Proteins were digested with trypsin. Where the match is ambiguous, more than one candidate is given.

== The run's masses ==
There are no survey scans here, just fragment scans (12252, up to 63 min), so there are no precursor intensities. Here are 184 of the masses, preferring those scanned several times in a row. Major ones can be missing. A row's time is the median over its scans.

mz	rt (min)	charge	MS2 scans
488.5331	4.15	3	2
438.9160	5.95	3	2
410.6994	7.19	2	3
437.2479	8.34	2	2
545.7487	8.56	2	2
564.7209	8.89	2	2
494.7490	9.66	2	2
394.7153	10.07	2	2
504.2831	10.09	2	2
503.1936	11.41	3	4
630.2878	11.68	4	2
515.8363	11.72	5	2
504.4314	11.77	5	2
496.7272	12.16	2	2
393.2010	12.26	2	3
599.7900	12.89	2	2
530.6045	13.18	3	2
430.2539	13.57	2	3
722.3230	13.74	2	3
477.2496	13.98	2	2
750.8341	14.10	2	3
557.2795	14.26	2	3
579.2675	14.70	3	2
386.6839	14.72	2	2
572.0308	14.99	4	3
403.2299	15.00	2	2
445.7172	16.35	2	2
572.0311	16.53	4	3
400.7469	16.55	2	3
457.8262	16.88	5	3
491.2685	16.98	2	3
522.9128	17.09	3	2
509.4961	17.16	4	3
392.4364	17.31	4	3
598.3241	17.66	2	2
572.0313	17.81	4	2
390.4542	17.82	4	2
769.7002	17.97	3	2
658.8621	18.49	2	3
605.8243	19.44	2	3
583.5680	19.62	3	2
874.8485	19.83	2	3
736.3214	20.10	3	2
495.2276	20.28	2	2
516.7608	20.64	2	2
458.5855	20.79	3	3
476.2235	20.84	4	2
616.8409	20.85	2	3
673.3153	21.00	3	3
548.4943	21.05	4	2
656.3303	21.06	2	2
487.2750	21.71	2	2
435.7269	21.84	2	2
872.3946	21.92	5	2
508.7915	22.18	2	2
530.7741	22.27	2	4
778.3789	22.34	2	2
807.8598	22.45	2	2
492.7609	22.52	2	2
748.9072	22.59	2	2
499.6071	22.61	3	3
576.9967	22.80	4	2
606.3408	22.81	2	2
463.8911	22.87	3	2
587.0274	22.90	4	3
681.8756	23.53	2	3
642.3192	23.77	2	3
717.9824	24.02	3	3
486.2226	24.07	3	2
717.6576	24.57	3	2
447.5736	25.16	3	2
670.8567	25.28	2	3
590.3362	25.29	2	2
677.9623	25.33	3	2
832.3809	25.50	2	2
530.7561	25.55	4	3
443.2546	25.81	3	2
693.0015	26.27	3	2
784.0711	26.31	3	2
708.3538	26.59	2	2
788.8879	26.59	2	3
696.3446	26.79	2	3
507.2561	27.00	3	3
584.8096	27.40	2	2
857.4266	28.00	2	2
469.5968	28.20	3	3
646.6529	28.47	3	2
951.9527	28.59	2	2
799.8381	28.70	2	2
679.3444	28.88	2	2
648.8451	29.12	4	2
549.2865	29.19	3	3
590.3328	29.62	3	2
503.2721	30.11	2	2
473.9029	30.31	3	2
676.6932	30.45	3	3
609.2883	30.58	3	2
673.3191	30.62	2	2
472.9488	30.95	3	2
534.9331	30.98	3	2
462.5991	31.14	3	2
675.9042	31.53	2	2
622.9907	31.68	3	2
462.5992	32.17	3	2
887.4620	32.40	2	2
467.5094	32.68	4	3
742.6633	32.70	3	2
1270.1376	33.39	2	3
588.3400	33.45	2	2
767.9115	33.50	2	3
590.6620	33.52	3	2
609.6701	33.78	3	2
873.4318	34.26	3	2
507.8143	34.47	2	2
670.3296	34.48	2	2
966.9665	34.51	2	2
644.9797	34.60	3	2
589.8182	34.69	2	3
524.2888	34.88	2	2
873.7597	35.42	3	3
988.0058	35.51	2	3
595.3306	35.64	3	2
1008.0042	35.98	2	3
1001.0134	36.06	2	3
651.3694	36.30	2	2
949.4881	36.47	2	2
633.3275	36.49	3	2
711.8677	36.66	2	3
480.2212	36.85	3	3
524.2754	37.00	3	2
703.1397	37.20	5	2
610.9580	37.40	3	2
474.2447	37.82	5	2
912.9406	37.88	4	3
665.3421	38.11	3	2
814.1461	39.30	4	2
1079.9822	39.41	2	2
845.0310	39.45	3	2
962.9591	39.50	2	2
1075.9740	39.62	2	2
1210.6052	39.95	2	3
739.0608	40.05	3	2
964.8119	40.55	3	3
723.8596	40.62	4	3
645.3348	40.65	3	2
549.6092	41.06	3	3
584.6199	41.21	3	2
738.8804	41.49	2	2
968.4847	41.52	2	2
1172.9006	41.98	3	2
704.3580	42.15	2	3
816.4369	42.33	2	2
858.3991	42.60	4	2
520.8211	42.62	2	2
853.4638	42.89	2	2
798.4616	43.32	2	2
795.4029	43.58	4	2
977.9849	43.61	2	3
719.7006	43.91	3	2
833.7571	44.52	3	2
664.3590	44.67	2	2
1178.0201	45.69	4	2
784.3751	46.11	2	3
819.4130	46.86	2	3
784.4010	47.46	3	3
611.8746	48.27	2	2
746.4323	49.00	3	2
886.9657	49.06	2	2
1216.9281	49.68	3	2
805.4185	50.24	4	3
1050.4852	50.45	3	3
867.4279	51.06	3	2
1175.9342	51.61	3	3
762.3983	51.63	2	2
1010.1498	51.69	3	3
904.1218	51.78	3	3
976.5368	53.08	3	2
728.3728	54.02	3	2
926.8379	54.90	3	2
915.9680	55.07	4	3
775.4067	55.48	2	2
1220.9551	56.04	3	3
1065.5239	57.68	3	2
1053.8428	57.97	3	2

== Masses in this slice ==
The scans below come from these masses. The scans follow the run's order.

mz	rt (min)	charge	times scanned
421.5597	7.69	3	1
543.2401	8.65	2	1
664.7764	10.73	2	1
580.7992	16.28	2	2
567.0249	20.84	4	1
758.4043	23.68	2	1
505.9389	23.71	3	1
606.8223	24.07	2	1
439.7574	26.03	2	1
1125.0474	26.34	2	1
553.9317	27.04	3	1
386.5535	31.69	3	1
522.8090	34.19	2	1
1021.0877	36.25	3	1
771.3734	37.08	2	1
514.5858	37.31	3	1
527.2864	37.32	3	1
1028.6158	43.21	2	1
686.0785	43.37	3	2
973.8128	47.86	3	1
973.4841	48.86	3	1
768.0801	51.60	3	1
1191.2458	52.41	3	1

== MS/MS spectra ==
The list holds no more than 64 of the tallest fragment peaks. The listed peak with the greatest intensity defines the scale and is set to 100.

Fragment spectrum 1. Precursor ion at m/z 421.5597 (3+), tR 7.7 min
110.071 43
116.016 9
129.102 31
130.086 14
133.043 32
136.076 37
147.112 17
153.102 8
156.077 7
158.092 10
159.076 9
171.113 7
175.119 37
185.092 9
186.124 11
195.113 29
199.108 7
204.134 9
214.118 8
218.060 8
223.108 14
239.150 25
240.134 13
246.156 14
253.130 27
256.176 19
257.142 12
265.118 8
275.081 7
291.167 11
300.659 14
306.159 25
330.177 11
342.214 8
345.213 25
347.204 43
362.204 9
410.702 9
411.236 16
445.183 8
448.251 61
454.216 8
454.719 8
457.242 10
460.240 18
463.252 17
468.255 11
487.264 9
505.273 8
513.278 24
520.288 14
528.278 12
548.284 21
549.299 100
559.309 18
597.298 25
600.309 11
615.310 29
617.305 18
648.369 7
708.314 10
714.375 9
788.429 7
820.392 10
Possible identities:
#1 KNVDASVTTTAR (confidence 0.99)
Peak identities:
y1-17: 158.09
y1: 175.12
y2: 246.16
y3-17: 330.18
b3: 342.21
y3: 347.20
y4: 448.25
b4: 457.24
b5: 528.28
y5: 549.30
b6-18: 597.30
b6: 615.31
y6: 648.37
b7: 714.38
y8-18: 788.43
Likely co-fragmented peptide: VRYEC[Carbamidomethyl]ASGYHTASGK/4 at m/z 422.20, with y1 147.11, y2 204.13, b2 256.18, y3 291.17, y4 362.20, y5 463.25, b4 548.28, y6 600.31, b5 708.31, y8 820.39

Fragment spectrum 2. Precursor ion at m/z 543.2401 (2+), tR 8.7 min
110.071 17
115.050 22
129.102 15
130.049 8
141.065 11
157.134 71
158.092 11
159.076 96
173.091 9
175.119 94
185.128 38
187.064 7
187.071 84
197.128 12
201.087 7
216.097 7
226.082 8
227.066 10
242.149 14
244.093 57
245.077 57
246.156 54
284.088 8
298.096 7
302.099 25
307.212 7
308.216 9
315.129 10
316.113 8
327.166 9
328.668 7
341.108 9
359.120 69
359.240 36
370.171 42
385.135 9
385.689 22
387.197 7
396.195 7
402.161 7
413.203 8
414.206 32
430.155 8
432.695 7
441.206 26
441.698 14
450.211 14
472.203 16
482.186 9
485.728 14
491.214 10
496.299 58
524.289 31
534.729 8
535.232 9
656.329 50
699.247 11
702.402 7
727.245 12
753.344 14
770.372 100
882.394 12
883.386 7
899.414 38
Possible identities:
#1 DAENC[Carbamidomethyl]HLAR (confidence 0.90)
Peak identities:
immonium H: 110.07
int. LA-28: 157.13
y1-17: 158.09
a2: 159.08
int. AE-28: 173.09
y1: 175.12
int. LA: 185.13
b2: 187.07
int. AE: 201.09
int. EN-28: 216.10
int. EN-18: 226.08
int. EN: 244.09
y2: 246.16
int. C[Carbamidomethyl]H: 298.10
int. AEN: 315.13
b3: 316.11
y5^2: 328.67
y3: 359.24
y6^2: 385.69
a4: 402.16
b4: 430.16
y7-18^2: 441.21
y7-17^2: 441.70
y7^2: 450.21
y8^2: 485.73
y4: 496.30
parent-17^2: 534.73
parent-17^2 M+1: 535.23
y5: 656.33
a6: 699.25
b6: 727.25
y6-17: 753.34
y6: 770.37
y7-17: 882.39
y7: 899.41

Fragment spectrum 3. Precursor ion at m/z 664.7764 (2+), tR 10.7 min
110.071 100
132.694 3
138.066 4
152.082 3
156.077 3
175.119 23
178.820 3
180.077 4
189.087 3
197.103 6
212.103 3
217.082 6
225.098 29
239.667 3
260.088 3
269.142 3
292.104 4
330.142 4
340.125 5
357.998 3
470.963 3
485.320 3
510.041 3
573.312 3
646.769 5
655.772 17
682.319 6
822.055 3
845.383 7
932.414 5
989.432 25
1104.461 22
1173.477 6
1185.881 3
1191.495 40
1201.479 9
Possible identities:
#1 HSDGSYSTFGDR (confidence 0.99)
Peak identities:
immonium H: 110.07
y1: 175.12
int. ST: 189.09
a2: 197.10
b2: 225.10
int. SDG: 260.09
y3-17: 330.14
b3: 340.13
parent-18^2: 655.77
y6: 682.32
y7: 845.38
y8: 932.41
y9: 989.43
y10: 1104.46
y11-18: 1173.48
y11: 1191.50

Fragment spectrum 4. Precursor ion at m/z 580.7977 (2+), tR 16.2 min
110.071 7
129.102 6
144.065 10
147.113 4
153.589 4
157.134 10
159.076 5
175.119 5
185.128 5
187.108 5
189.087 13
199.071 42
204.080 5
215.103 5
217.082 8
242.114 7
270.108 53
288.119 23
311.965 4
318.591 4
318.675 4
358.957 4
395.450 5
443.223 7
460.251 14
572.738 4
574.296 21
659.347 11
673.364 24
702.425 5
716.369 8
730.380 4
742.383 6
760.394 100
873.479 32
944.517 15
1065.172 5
Possible identities:
#1 DTAISVNPSTR (confidence 0.99)
Peak identities:
int. AI-28: 157.13
y1: 175.12
int. AI: 185.13
int. SV: 187.11
a2: 189.09
b2-18: 199.07
b2: 217.08
b3-18: 270.11
b3: 288.12
y4-17: 443.22
y4: 460.25
y5: 574.30
y6: 673.36
y7-18: 742.38
y7: 760.39
y8: 873.48
y9: 944.52

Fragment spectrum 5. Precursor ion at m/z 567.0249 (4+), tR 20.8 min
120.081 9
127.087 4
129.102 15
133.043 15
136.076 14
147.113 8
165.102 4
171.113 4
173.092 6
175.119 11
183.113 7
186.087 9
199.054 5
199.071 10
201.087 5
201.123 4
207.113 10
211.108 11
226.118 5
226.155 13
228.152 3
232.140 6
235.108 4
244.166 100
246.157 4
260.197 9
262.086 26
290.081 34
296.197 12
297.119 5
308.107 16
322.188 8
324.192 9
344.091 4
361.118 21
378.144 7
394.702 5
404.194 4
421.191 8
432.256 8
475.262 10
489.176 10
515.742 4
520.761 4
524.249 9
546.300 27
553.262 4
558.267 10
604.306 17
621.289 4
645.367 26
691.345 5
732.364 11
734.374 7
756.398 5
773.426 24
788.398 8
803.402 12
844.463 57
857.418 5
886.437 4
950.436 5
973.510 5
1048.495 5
Possible identities:
#1 AYKEELEGQLGPM[Oxidation]AQETQAR (confidence 0.99)
Peak identities:
immonium Y: 136.08
y1: 175.12
a2: 207.11
b2: 235.11
y2: 246.16
y4: 475.26
b9-18^2: 515.74
y9^2: 524.25
y5: 604.31
b5: 621.29
y6: 732.36
b6: 734.37
y7: 803.40
y8-64: 886.44
y8: 950.44
b9: 1048.50

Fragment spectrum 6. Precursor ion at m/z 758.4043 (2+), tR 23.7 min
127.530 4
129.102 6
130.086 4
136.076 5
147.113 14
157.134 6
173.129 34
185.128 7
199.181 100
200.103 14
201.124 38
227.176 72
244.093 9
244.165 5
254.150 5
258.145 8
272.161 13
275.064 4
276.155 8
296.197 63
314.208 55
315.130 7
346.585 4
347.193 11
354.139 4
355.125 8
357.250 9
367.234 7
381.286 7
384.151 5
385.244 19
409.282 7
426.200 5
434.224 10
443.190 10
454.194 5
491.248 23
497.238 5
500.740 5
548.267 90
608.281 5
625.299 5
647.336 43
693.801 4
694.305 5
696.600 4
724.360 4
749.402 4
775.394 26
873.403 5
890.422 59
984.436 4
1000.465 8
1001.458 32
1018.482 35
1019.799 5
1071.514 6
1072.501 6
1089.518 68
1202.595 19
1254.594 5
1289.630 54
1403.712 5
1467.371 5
Possible identities:
#1 ILSLAQDQVGGSAEK (confidence 0.99)
Peak identities:
y1-18: 129.10
y1-17: 130.09
y1: 147.11
int. LA-28: 157.13
int. LS-28: 173.13
int. LA: 185.13
a2: 199.18
int. AQ: 200.10
int. LS: 201.12
b2: 227.18
int. QD: 244.09
int. SLA-18: 254.15
y2-18: 258.15
int. SLA: 272.16
y2: 276.16
b3-18: 296.20
b3: 314.21
int. AQD: 315.13
y3: 347.19
int. LSLA: 385.24
b4-18: 409.28
y4: 434.22
int. AQDQ: 443.19
y5: 491.25
y10-18^2: 500.74
y6: 548.27
y7: 647.34
parent-18^2: 749.40
y8: 775.39
y9-17: 873.40
y9: 890.42
y10-18: 1000.47
y10-17: 1001.46
y10: 1018.48
y11-18: 1071.51
y11-17: 1072.50
y11: 1089.52
y12: 1202.60
y13: 1289.63

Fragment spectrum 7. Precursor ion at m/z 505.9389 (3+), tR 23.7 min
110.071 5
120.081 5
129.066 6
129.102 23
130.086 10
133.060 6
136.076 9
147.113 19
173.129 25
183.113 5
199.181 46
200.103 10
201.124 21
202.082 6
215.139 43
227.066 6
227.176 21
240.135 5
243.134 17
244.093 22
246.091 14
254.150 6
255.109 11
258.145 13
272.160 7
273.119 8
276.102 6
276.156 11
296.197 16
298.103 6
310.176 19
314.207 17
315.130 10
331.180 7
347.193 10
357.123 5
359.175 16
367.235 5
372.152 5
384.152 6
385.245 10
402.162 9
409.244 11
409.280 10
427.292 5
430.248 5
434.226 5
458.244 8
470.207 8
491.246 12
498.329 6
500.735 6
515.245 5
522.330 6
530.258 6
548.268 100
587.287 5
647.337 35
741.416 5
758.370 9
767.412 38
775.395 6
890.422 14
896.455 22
The same neutral mass as scan 6, in a different charge state and at about the same time. The peaks in common include that scan's y2, y3, y4, y5, y6, y7, y8 and y9.
Possible identities:
#1 ILSLAQDQVGGSAEK (confidence 0.99)
Peak identities:
y1-18: 129.10
y1-17: 130.09
y1: 147.11
int. LS-28: 173.13
int. LS-18: 183.11
a2: 199.18
int. AQ: 200.10
int. LS: 201.12
int. GGS: 202.08
b2: 227.18
int. QD: 244.09
int. SLA-18: 254.15
y2-18: 258.15
int. SLA: 272.16
int. GGSA: 273.12
y2: 276.16
b3-18: 296.20
b3: 314.21
int. AQD: 315.13
y3: 347.19
int. QDQ: 372.15
int. LSLA: 385.25
b4-18: 409.28
b4: 427.29
y4: 434.23
y5: 491.25
b5: 498.33
y10-18^2: 500.74
y6-18: 530.26
y6: 548.27
y7: 647.34
b7: 741.42
y8-17: 758.37
y8: 775.40
y9: 890.42
Likely co-fragmented peptide: IEGGMLVYK/2 at m/z 505.27, with b2 243.13, y2 310.18, y3 409.24, y4 522.33, y7 767.41, y8 896.46

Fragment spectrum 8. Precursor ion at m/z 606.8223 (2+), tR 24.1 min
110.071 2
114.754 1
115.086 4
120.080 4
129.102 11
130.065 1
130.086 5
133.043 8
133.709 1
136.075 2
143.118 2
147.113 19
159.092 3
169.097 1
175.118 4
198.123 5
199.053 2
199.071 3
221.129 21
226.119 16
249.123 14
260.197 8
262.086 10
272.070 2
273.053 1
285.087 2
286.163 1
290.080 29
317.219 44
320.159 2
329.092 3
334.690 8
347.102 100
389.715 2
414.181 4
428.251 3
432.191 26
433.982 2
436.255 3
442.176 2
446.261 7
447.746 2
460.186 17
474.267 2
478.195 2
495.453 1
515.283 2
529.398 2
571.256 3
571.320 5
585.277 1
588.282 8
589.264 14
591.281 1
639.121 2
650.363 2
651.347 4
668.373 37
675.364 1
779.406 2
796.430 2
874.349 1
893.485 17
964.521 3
Possible identities:
#1 TFAPQPPGLER (confidence 0.99)
Peak identities:
immonium F: 120.08
y1: 175.12
a2: 221.13
b2: 249.12
y5^2: 286.16
b3: 320.16
y6^2: 334.69
y7-18^2: 389.72
y4: 474.27
y5: 571.32
y6-18: 650.36
y6-17: 651.35
y6: 668.37
y7-17: 779.41
y7: 796.43
y8: 893.49
y9: 964.52

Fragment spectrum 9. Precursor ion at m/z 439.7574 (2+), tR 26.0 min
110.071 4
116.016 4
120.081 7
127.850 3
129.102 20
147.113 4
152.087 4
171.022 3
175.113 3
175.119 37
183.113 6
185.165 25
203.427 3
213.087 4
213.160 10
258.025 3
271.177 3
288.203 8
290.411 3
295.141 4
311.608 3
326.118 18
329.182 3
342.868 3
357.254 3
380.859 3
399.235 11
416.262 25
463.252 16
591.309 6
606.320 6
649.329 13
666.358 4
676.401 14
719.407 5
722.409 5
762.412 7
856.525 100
Possible identities:
#1 VLLDQLR with a sodium ion in place of a proton (+21.982 Da); the site is not settled (confidence 0.90)
Peak identities:
y1: 175.12
a2: 185.17
b2: 213.16
y2-17: 271.18
y2: 288.20
y3-17: 399.24
y3: 416.26
b4: 463.25
b5: 591.31
y5-17: 649.33
y5: 666.36
y6-17: 762.41

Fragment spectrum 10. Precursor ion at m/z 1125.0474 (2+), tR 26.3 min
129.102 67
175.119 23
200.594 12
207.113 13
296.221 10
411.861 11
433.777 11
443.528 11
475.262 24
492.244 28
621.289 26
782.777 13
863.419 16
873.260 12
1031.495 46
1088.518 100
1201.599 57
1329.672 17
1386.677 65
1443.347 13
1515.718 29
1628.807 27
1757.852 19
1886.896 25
Relative to scan 5, the neutral mass is about 15.99 Da lighter. Recurring here: that scan's b5, y1 and y4.
Possible identities:
#1 AYKEELEGQLGPMAQETQAR (confidence 0.99)
Peak identities:
y1: 175.12
a2: 207.11
y4: 475.26
b4: 492.24
b5: 621.29
b7: 863.42
y9: 1031.50
y10: 1088.52
y11: 1201.60
y12: 1329.67
y13: 1386.68
y14: 1515.72
y15: 1628.81
y16: 1757.85
y17: 1886.90

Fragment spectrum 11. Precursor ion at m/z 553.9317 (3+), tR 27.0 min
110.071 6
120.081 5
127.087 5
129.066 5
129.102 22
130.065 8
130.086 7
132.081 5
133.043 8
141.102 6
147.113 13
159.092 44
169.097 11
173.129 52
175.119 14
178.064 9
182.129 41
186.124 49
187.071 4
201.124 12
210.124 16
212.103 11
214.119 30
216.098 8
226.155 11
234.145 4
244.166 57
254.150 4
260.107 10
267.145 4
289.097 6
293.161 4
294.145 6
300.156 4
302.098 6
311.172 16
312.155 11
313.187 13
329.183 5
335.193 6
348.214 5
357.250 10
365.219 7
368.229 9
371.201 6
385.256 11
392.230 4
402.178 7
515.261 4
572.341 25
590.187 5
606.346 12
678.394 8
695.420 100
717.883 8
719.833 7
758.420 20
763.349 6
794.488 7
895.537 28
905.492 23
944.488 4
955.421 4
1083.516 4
Possible identities:
#1 NVVC[Carbamidomethyl]QN[Deamidated]GEWSQLPK (confidence 0.80)
#2 NVVC[Carbamidomethyl]Q[Deamidated]NGEWSQLPK (confidence 0.05)
Peak identities for the first candidate:
y1-18: 129.10
y1-17: 130.09
immonium C(cam): 133.04
y1: 147.11
immonium W: 159.09
a2: 186.12
b2: 214.12
y2-18: 226.16
y2: 244.17
int. N[Deamidated]GE: 302.10
int. SQL-18: 311.17
b3: 313.19
int. SQL: 329.18
y3: 357.25
y6-17^2: 371.20
int. WSQ: 402.18
int. WSQL: 515.26
y5: 572.34
y6: 758.42
y8: 944.49

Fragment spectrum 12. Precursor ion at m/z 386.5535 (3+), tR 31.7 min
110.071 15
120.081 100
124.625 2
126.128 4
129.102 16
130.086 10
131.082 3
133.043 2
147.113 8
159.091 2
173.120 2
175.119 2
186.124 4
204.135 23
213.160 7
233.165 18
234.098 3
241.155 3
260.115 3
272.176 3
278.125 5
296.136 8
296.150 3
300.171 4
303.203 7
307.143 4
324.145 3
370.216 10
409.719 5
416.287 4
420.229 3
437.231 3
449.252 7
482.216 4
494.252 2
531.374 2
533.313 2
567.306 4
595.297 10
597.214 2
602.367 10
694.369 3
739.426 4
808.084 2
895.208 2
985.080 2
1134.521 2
Possible identities:
#1 FLGTHWLVGK (confidence 0.99)
Peak identities:
immonium H: 110.07
immonium F: 120.08
y1-18: 129.10
y1-17: 130.09
y1: 147.11
immonium W: 159.09
y2-18: 186.12
y2: 204.14
int. LV: 213.16
a2: 233.17
int. GTH-18: 278.13
int. GTH: 296.14
int. HW-28: 296.15
b3-18: 300.17
y3: 303.20
int. HW: 324.15
y6^2: 370.22
y4: 416.29
int. HWL: 437.23
y8^2: 449.25
int. GTHW: 482.22
y5: 602.37
y6: 739.43

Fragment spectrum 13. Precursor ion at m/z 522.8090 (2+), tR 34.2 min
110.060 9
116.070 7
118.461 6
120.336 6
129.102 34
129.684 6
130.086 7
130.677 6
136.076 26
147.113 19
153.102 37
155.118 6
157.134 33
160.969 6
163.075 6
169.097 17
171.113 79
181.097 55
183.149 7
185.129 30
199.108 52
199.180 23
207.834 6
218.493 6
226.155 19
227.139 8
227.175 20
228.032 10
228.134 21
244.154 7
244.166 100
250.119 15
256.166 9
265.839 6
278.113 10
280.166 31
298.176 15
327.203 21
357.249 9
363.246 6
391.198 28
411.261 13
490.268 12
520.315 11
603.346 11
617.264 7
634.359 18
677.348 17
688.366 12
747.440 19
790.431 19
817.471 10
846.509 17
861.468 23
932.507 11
Possible identities:
#1 [Delta:H(2)C(2)]-ATVLNYLPK (confidence 0.90)
Peak identities:
y1-18: 129.10
y1-17: 130.09
immonium Y: 136.08
y1: 147.11
a2: 171.11
b2-18: 181.10
b2: 199.11
y2-18: 226.16
y2-17: 227.14
int. LN: 228.13
y2: 244.17
int. NY-28: 250.12
int. NY: 278.11
b3-18: 280.17
b3: 298.18
int. VLN: 327.20
y3: 357.25
int. LNY: 391.20
b4: 411.26
int. VLNY: 490.27
y4: 520.32
y5: 634.36
b6: 688.37
y6: 747.44
y7: 846.51

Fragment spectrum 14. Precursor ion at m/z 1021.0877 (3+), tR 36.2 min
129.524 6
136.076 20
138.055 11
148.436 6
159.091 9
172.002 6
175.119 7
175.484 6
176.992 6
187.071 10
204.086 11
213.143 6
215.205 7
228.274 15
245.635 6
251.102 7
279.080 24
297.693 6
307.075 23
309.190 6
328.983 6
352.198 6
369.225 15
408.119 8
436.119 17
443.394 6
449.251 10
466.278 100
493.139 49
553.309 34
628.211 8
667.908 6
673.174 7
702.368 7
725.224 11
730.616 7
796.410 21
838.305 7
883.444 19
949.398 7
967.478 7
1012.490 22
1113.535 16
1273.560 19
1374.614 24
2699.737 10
Possible identities:
#1 C[Pyro-carbamidomethyl]YEGYSLQNDQNTMTC[Carbamidomethyl]TESGWSPPPR (confidence 0.75)
#2 anything else (confidence 0.25)
Peak identities:
immonium Y: 136.08
immonium W: 159.09
y1: 175.12
int. EG: 187.07
int. YS: 251.10
a2: 279.08
b2: 307.08
y3-17: 352.20
y3: 369.23
a3: 408.12
b3: 436.12
y4-17: 449.25
y4: 466.28
b4: 493.14
y5: 553.31
b6-18: 725.22
y7: 796.41
b7-18: 838.31
y8: 883.44
y9: 1012.49
y10: 1113.54
y11: 1273.56
y12: 1374.61

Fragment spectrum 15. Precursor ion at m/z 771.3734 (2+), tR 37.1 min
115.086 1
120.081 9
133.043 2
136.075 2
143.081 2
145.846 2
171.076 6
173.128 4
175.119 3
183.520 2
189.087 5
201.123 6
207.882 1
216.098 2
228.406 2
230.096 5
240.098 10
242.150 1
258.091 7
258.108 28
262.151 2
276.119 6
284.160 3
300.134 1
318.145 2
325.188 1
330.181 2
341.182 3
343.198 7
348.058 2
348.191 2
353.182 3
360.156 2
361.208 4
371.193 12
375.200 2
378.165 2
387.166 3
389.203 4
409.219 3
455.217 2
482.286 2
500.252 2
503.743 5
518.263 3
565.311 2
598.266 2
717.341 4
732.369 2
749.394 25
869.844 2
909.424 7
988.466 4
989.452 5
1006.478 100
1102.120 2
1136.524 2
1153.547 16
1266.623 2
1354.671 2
Possible identities:
#1 STSLFPC[Carbamidomethyl]PSGVFSR (confidence 0.99)
Peak identities:
immonium F: 120.08
immonium C(cam): 133.04
b2-18: 171.08
int. SL-28: 173.13
y1: 175.12
b2: 189.09
int. SL: 201.12
int. PC[Carbamidomethyl]-28: 230.10
int. PC[Carbamidomethyl]: 258.09
b3-18: 258.11
y2: 262.15
b3: 276.12
int. SLF-18: 330.18
int. PSGV: 341.18
int. SLF: 348.19
a4: 361.21
b4-18: 371.19
y7^2: 375.20
b4: 389.20
y3: 409.22
y8^2: 455.22
y9^2: 503.74
b5-18: 518.26
y5: 565.31
int. PC[Carbamidomethyl]PSGV: 598.27
y7-17: 732.37
y7: 749.39
y8: 909.42
y9-18: 988.47
y9-17: 989.45
y9: 1006.48
y10-17: 1136.52
y10: 1153.55
y11: 1266.62

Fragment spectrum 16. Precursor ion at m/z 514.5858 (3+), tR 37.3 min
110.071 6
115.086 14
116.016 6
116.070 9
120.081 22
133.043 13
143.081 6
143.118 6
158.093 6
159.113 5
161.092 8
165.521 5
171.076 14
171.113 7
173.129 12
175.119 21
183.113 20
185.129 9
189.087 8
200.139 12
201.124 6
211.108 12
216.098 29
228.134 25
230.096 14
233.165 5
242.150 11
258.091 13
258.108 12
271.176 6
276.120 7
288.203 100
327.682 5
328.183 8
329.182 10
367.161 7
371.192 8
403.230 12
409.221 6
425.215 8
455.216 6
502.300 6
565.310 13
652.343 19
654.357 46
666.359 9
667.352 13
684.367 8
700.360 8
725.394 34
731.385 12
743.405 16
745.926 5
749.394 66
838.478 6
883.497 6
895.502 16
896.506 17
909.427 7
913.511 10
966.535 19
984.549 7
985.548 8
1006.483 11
The same neutral mass as scan 15, in a different charge state and at about the same time. Recurring here: that scan's b3, y1, y3, y5, y7, y8, y8^2 and y9.
Possible identities:
#1 STSLFPC[Carbamidomethyl]PSGVFSR (confidence 0.99)
Peak identities:
immonium F: 120.08
immonium C(cam): 133.04
y1-17: 158.09
a2: 161.09
b2-18: 171.08
y1: 175.12
b2: 189.09
b3-18: 258.11
b3: 276.12
b4-18: 371.19
y3: 409.22
y8^2: 455.22
y5: 565.31
y6: 652.34
y7-18: 731.39
y7: 749.39
y8: 909.43
y9: 1006.48

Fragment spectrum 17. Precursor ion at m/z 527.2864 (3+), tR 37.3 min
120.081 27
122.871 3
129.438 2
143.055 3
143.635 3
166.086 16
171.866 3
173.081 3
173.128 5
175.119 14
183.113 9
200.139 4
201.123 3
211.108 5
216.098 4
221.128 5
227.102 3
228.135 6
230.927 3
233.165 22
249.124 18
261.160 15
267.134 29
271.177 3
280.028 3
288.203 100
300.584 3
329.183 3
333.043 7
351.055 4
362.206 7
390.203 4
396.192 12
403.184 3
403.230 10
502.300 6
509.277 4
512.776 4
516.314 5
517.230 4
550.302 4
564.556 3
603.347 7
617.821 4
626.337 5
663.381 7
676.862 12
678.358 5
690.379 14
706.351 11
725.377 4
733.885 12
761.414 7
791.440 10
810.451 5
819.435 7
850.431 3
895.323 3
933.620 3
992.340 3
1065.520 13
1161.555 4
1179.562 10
Possible identities: no peptide assigned

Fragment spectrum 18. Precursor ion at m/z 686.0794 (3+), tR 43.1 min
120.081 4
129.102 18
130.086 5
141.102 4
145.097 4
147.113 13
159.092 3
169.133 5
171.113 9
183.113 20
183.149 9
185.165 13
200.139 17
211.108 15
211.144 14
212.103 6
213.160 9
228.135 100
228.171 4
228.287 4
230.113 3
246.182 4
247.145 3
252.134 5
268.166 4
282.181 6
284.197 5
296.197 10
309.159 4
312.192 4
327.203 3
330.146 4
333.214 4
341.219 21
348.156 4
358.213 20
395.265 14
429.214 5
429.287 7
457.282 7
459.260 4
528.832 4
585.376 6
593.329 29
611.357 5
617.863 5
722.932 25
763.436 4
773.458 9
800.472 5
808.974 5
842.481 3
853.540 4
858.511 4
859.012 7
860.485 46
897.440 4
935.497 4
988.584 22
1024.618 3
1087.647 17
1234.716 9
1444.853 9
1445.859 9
Possible identities:
#1 LNLVATPLFVKPGIPYSVK (confidence 0.99)
Peak identities:
immonium F: 120.08
y1-18: 129.10
y1-17: 130.09
y1: 147.11
int. VA: 171.11
int. PL-28: 183.15
int. LV-28: 185.17
a2: 200.14
b2-17: 211.11
int. PL: 211.14
int. LV: 213.16
b2: 228.14
y2-18: 228.17
y2: 246.18
int. FV: 247.15
int. PGI: 268.17
int. LVA: 284.20
int. TPL: 312.19
int. NLV: 327.20
int. PYS-18: 330.15
y3: 333.21
b3: 341.22
int. PYS: 348.16
int. PLF: 358.21
int. PLFV: 457.28
int. TPLF: 459.26
int. PLFVK: 585.38
y5: 593.33
y11^2: 617.86
y13^2: 722.93
y7: 763.44
y14^2: 773.46
y15^2: 808.97
y8-18: 842.48
y16^2: 858.51
y16^2 M+1: 859.01
y8: 860.49
y9: 988.58
y10: 1087.65
y11: 1234.72
y13: 1444.85
y13 M+1: 1445.86

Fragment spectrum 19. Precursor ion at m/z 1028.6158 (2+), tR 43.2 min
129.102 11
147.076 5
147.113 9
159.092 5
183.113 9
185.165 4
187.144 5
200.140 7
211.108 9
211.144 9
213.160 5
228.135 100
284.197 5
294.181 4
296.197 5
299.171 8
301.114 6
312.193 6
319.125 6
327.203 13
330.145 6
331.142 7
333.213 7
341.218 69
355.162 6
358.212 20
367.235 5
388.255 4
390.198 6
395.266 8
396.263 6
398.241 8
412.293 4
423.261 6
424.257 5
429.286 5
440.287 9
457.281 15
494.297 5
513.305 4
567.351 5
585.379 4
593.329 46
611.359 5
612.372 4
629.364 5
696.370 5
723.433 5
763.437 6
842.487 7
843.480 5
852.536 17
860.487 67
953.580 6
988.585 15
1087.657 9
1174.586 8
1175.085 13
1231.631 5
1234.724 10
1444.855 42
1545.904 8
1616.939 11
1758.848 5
The same neutral mass as scan 18, at another charge and at about the same time. Recurring here: scan 18's y3, y5, y7, y8, y9, y10, y11 and y13.
Possible identities:
#1 LNLVATPLFVKPGIPYSVK (confidence 0.99)
Peak identities:
y1-18: 129.10
y1: 147.11
int. LV-28: 185.17
a2: 200.14
b2-17: 211.11
int. PL: 211.14
int. LV: 213.16
b2: 228.14
int. LVA: 284.20
int. TPL-18: 294.18
int. TPL: 312.19
int. NLV: 327.20
y3: 333.21
b3: 341.22
int. PLF: 358.21
int. KPGI: 396.26
int. NLVA: 398.24
a4: 412.29
b4-17: 423.26
b4: 440.29
int. PLFV: 457.28
b5-17: 494.30
int. PLFVK: 585.38
y5: 593.33
b6: 612.37
y7: 763.44
y8: 860.49
y9: 988.59
y10: 1087.66
y11: 1234.72
y13: 1444.86
y14: 1545.90
y15: 1616.94

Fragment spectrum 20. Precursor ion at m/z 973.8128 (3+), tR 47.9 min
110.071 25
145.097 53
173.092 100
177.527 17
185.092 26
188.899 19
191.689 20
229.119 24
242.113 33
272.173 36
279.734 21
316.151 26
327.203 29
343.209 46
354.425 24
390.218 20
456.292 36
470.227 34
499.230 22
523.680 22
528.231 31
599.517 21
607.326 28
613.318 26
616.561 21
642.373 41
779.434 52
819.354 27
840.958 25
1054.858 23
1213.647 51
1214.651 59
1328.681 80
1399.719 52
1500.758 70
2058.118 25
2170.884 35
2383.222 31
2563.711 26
Possible identities:
#1 TALDSPSGIDFSDITAN[Deamidated]SFTVHWIAPR (confidence 0.90)
Peak identities:
immonium H: 110.07
a2: 145.10
b2: 173.09
int. SP: 185.09
int. LD: 229.12
int. PSG: 242.11
y2: 272.17
int. LDS: 316.15
y3: 343.21
y6^2: 390.22
y4: 456.29
b5-18: 470.23
y10^2: 607.33
y5: 642.37
y6: 779.43
y10: 1213.65
y10 M+1: 1214.65
y11: 1328.68
y12: 1399.72
y13: 1500.76

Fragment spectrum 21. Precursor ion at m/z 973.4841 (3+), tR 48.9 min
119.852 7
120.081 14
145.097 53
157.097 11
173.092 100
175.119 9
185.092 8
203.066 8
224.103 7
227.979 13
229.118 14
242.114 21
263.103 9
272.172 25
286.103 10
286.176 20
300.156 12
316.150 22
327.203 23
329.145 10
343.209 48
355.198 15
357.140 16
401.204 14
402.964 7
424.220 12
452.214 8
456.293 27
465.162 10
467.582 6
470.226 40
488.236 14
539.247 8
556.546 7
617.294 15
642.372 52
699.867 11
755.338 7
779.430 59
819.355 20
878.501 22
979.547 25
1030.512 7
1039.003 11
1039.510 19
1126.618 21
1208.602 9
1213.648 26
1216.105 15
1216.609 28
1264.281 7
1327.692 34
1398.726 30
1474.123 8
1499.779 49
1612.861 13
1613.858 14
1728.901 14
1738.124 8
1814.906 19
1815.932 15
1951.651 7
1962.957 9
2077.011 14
Compared with scan 20, the neutral mass is about 0.99 Da lighter. The peaks in common include scan 20's b2, y2, y3, y4, y5, y6 and y10. Moved by the same mass: scan 20's y11 to 1327.69, y12 to 1398.73, y13 to 1499.78.
Possible identities:
#1 TALDSPSGIDFSDITANSFTVHWIAPR (confidence 0.99)
Peak identities:
immonium F: 120.08
a2: 145.10
int. SP-28: 157.10
b2: 173.09
y1: 175.12
int. SP: 185.09
int. DS: 203.07
int. PSG-18: 224.10
int. LD: 229.12
int. PSG: 242.11
int. DF: 263.10
y2: 272.17
b3: 286.18
int. ALD: 300.16
int. LDS: 316.15
int. SPSG: 329.15
y3: 343.21
int. PSGI: 355.20
b4: 401.20
y4: 456.29
int. DFSD: 465.16
b5-18: 470.23
b5: 488.24
int. PSGIDF: 617.29
y5: 642.37
y12^2: 699.87
y6: 779.43
y7: 878.50
y8: 979.55
y18^2: 1039.00
y18^2 M+1: 1039.51
y9: 1126.62
y10: 1213.65
y22^2: 1216.11
y22^2 M+1: 1216.61
y11: 1327.69
y12: 1398.73
y13: 1499.78
y14: 1612.86
y14 M+1: 1613.86
y16: 1814.91
y18: 2077.01

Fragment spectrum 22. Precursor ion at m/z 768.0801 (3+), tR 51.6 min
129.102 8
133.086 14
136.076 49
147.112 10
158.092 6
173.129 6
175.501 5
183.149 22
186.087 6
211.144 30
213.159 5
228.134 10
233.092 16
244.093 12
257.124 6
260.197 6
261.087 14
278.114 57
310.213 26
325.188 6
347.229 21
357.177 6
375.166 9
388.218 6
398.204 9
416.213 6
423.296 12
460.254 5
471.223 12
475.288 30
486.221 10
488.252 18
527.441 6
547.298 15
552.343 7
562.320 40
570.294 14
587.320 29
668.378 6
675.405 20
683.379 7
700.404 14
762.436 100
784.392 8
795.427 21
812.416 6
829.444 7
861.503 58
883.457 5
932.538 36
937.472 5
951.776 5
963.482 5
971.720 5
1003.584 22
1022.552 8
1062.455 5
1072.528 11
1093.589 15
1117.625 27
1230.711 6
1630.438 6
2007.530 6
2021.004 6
Possible identities:
#1 YNPLVLENELNAAVSLSGASLK (confidence 0.99)
Peak identities:
y1-18: 129.10
immonium Y: 136.08
y1: 147.11
int. NA-28: 158.09
int. PL-28: 183.15
int. NA: 186.09
int. PL: 211.14
int. LV: 213.16
int. LN: 228.13
int. EN: 244.09
int. NAA: 257.12
y2: 260.20
b2-17: 261.09
b2: 278.11
int. PLV: 310.21
int. NPL: 325.19
y3: 347.23
int. LEN: 357.18
b3: 375.17
int. PLVL: 423.30
a4: 460.25
b4-17: 471.22
y5: 475.29
int. LENE: 486.22
b4: 488.25
int. PLVLE: 552.34
y6: 562.32
b5-17: 570.29
b5: 587.32
y7: 675.41
b6-17: 683.38
b6: 700.40
y8: 762.44
b7-17: 812.42
b7: 829.44
y9: 861.50
y10: 932.54
y11: 1003.58
b9: 1072.53
y12: 1117.63
y13: 1230.71

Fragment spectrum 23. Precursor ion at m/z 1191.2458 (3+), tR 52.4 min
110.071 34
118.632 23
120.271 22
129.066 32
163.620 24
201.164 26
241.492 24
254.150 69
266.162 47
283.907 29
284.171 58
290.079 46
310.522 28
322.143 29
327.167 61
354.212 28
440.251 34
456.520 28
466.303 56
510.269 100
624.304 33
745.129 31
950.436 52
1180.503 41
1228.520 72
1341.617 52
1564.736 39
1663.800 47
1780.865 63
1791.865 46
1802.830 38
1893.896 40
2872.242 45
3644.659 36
Possible identities:
#1 EC[Carbamidomethyl]VGFGAVQEVPVGLVQPASAILYDYYNPEHK and a sodium ion in place of a proton (+21.982 Da), position not fixed by the fragments (confidence 0.40)
#2 anything else (confidence 0.60)
Peak identities:
immonium H: 110.07
int. GA: 129.07
int. PVG: 254.15
y2-18: 266.16
y2: 284.17
b2: 290.08
int. PASA: 327.17
int. PASAI: 440.25
int. PVGLV: 466.30
y4: 510.27
y5: 624.30
y7: 950.44
b11-18: 1180.50
y9: 1228.52
y10: 1341.62
b15: 1564.74
b16: 1663.80
y15: 1780.87
b17: 1791.87

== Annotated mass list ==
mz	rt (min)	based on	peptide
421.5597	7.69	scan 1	KNVDASVTTTAR
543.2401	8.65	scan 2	DAENC[Carbamidomethyl]HLAR
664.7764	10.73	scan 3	HSDGSYSTFGDR
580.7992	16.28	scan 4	DTAISVNPSTR
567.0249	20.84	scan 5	AYKEELEGQLGPM[Oxidation]AQETQAR
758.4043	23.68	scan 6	ILSLAQDQVGGSAEK
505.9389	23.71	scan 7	ILSLAQDQVGGSAEK
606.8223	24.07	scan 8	TFAPQPPGLER
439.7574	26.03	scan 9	VLLDQLR with a sodium ion in place of a proton (+21.982 Da); the site is not settled
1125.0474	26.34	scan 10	AYKEELEGQLGPMAQETQAR
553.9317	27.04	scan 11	NVVC[Carbamidomethyl]QN[Deamidated]GEWSQLPK (uncertain)
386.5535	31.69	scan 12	FLGTHWLVGK
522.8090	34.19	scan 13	[Delta:H(2)C(2)]-ATVLNYLPK
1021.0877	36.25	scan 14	C[Pyro-carbamidomethyl]YEGYSLQNDQNTMTC[Carbamidomethyl]TESGWSPPPR (uncertain)
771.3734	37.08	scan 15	STSLFPC[Carbamidomethyl]PSGVFSR
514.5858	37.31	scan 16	STSLFPC[Carbamidomethyl]PSGVFSR
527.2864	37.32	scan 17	unlabelled
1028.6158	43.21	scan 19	LNLVATPLFVKPGIPYSVK
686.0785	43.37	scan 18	LNLVATPLFVKPGIPYSVK
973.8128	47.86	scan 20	TALDSPSGIDFSDITAN[Deamidated]SFTVHWIAPR
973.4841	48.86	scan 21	TALDSPSGIDFSDITANSFTVHWIAPR
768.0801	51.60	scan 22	YNPLVLENELNAAVSLSGASLK
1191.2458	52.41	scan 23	EC[Carbamidomethyl]VGFGAVQEVPVGLVQPASAILYDYYNPEHK and a sodium ion in place of a proton (+21.982 Da), position not fixed by the fragments (only a guess)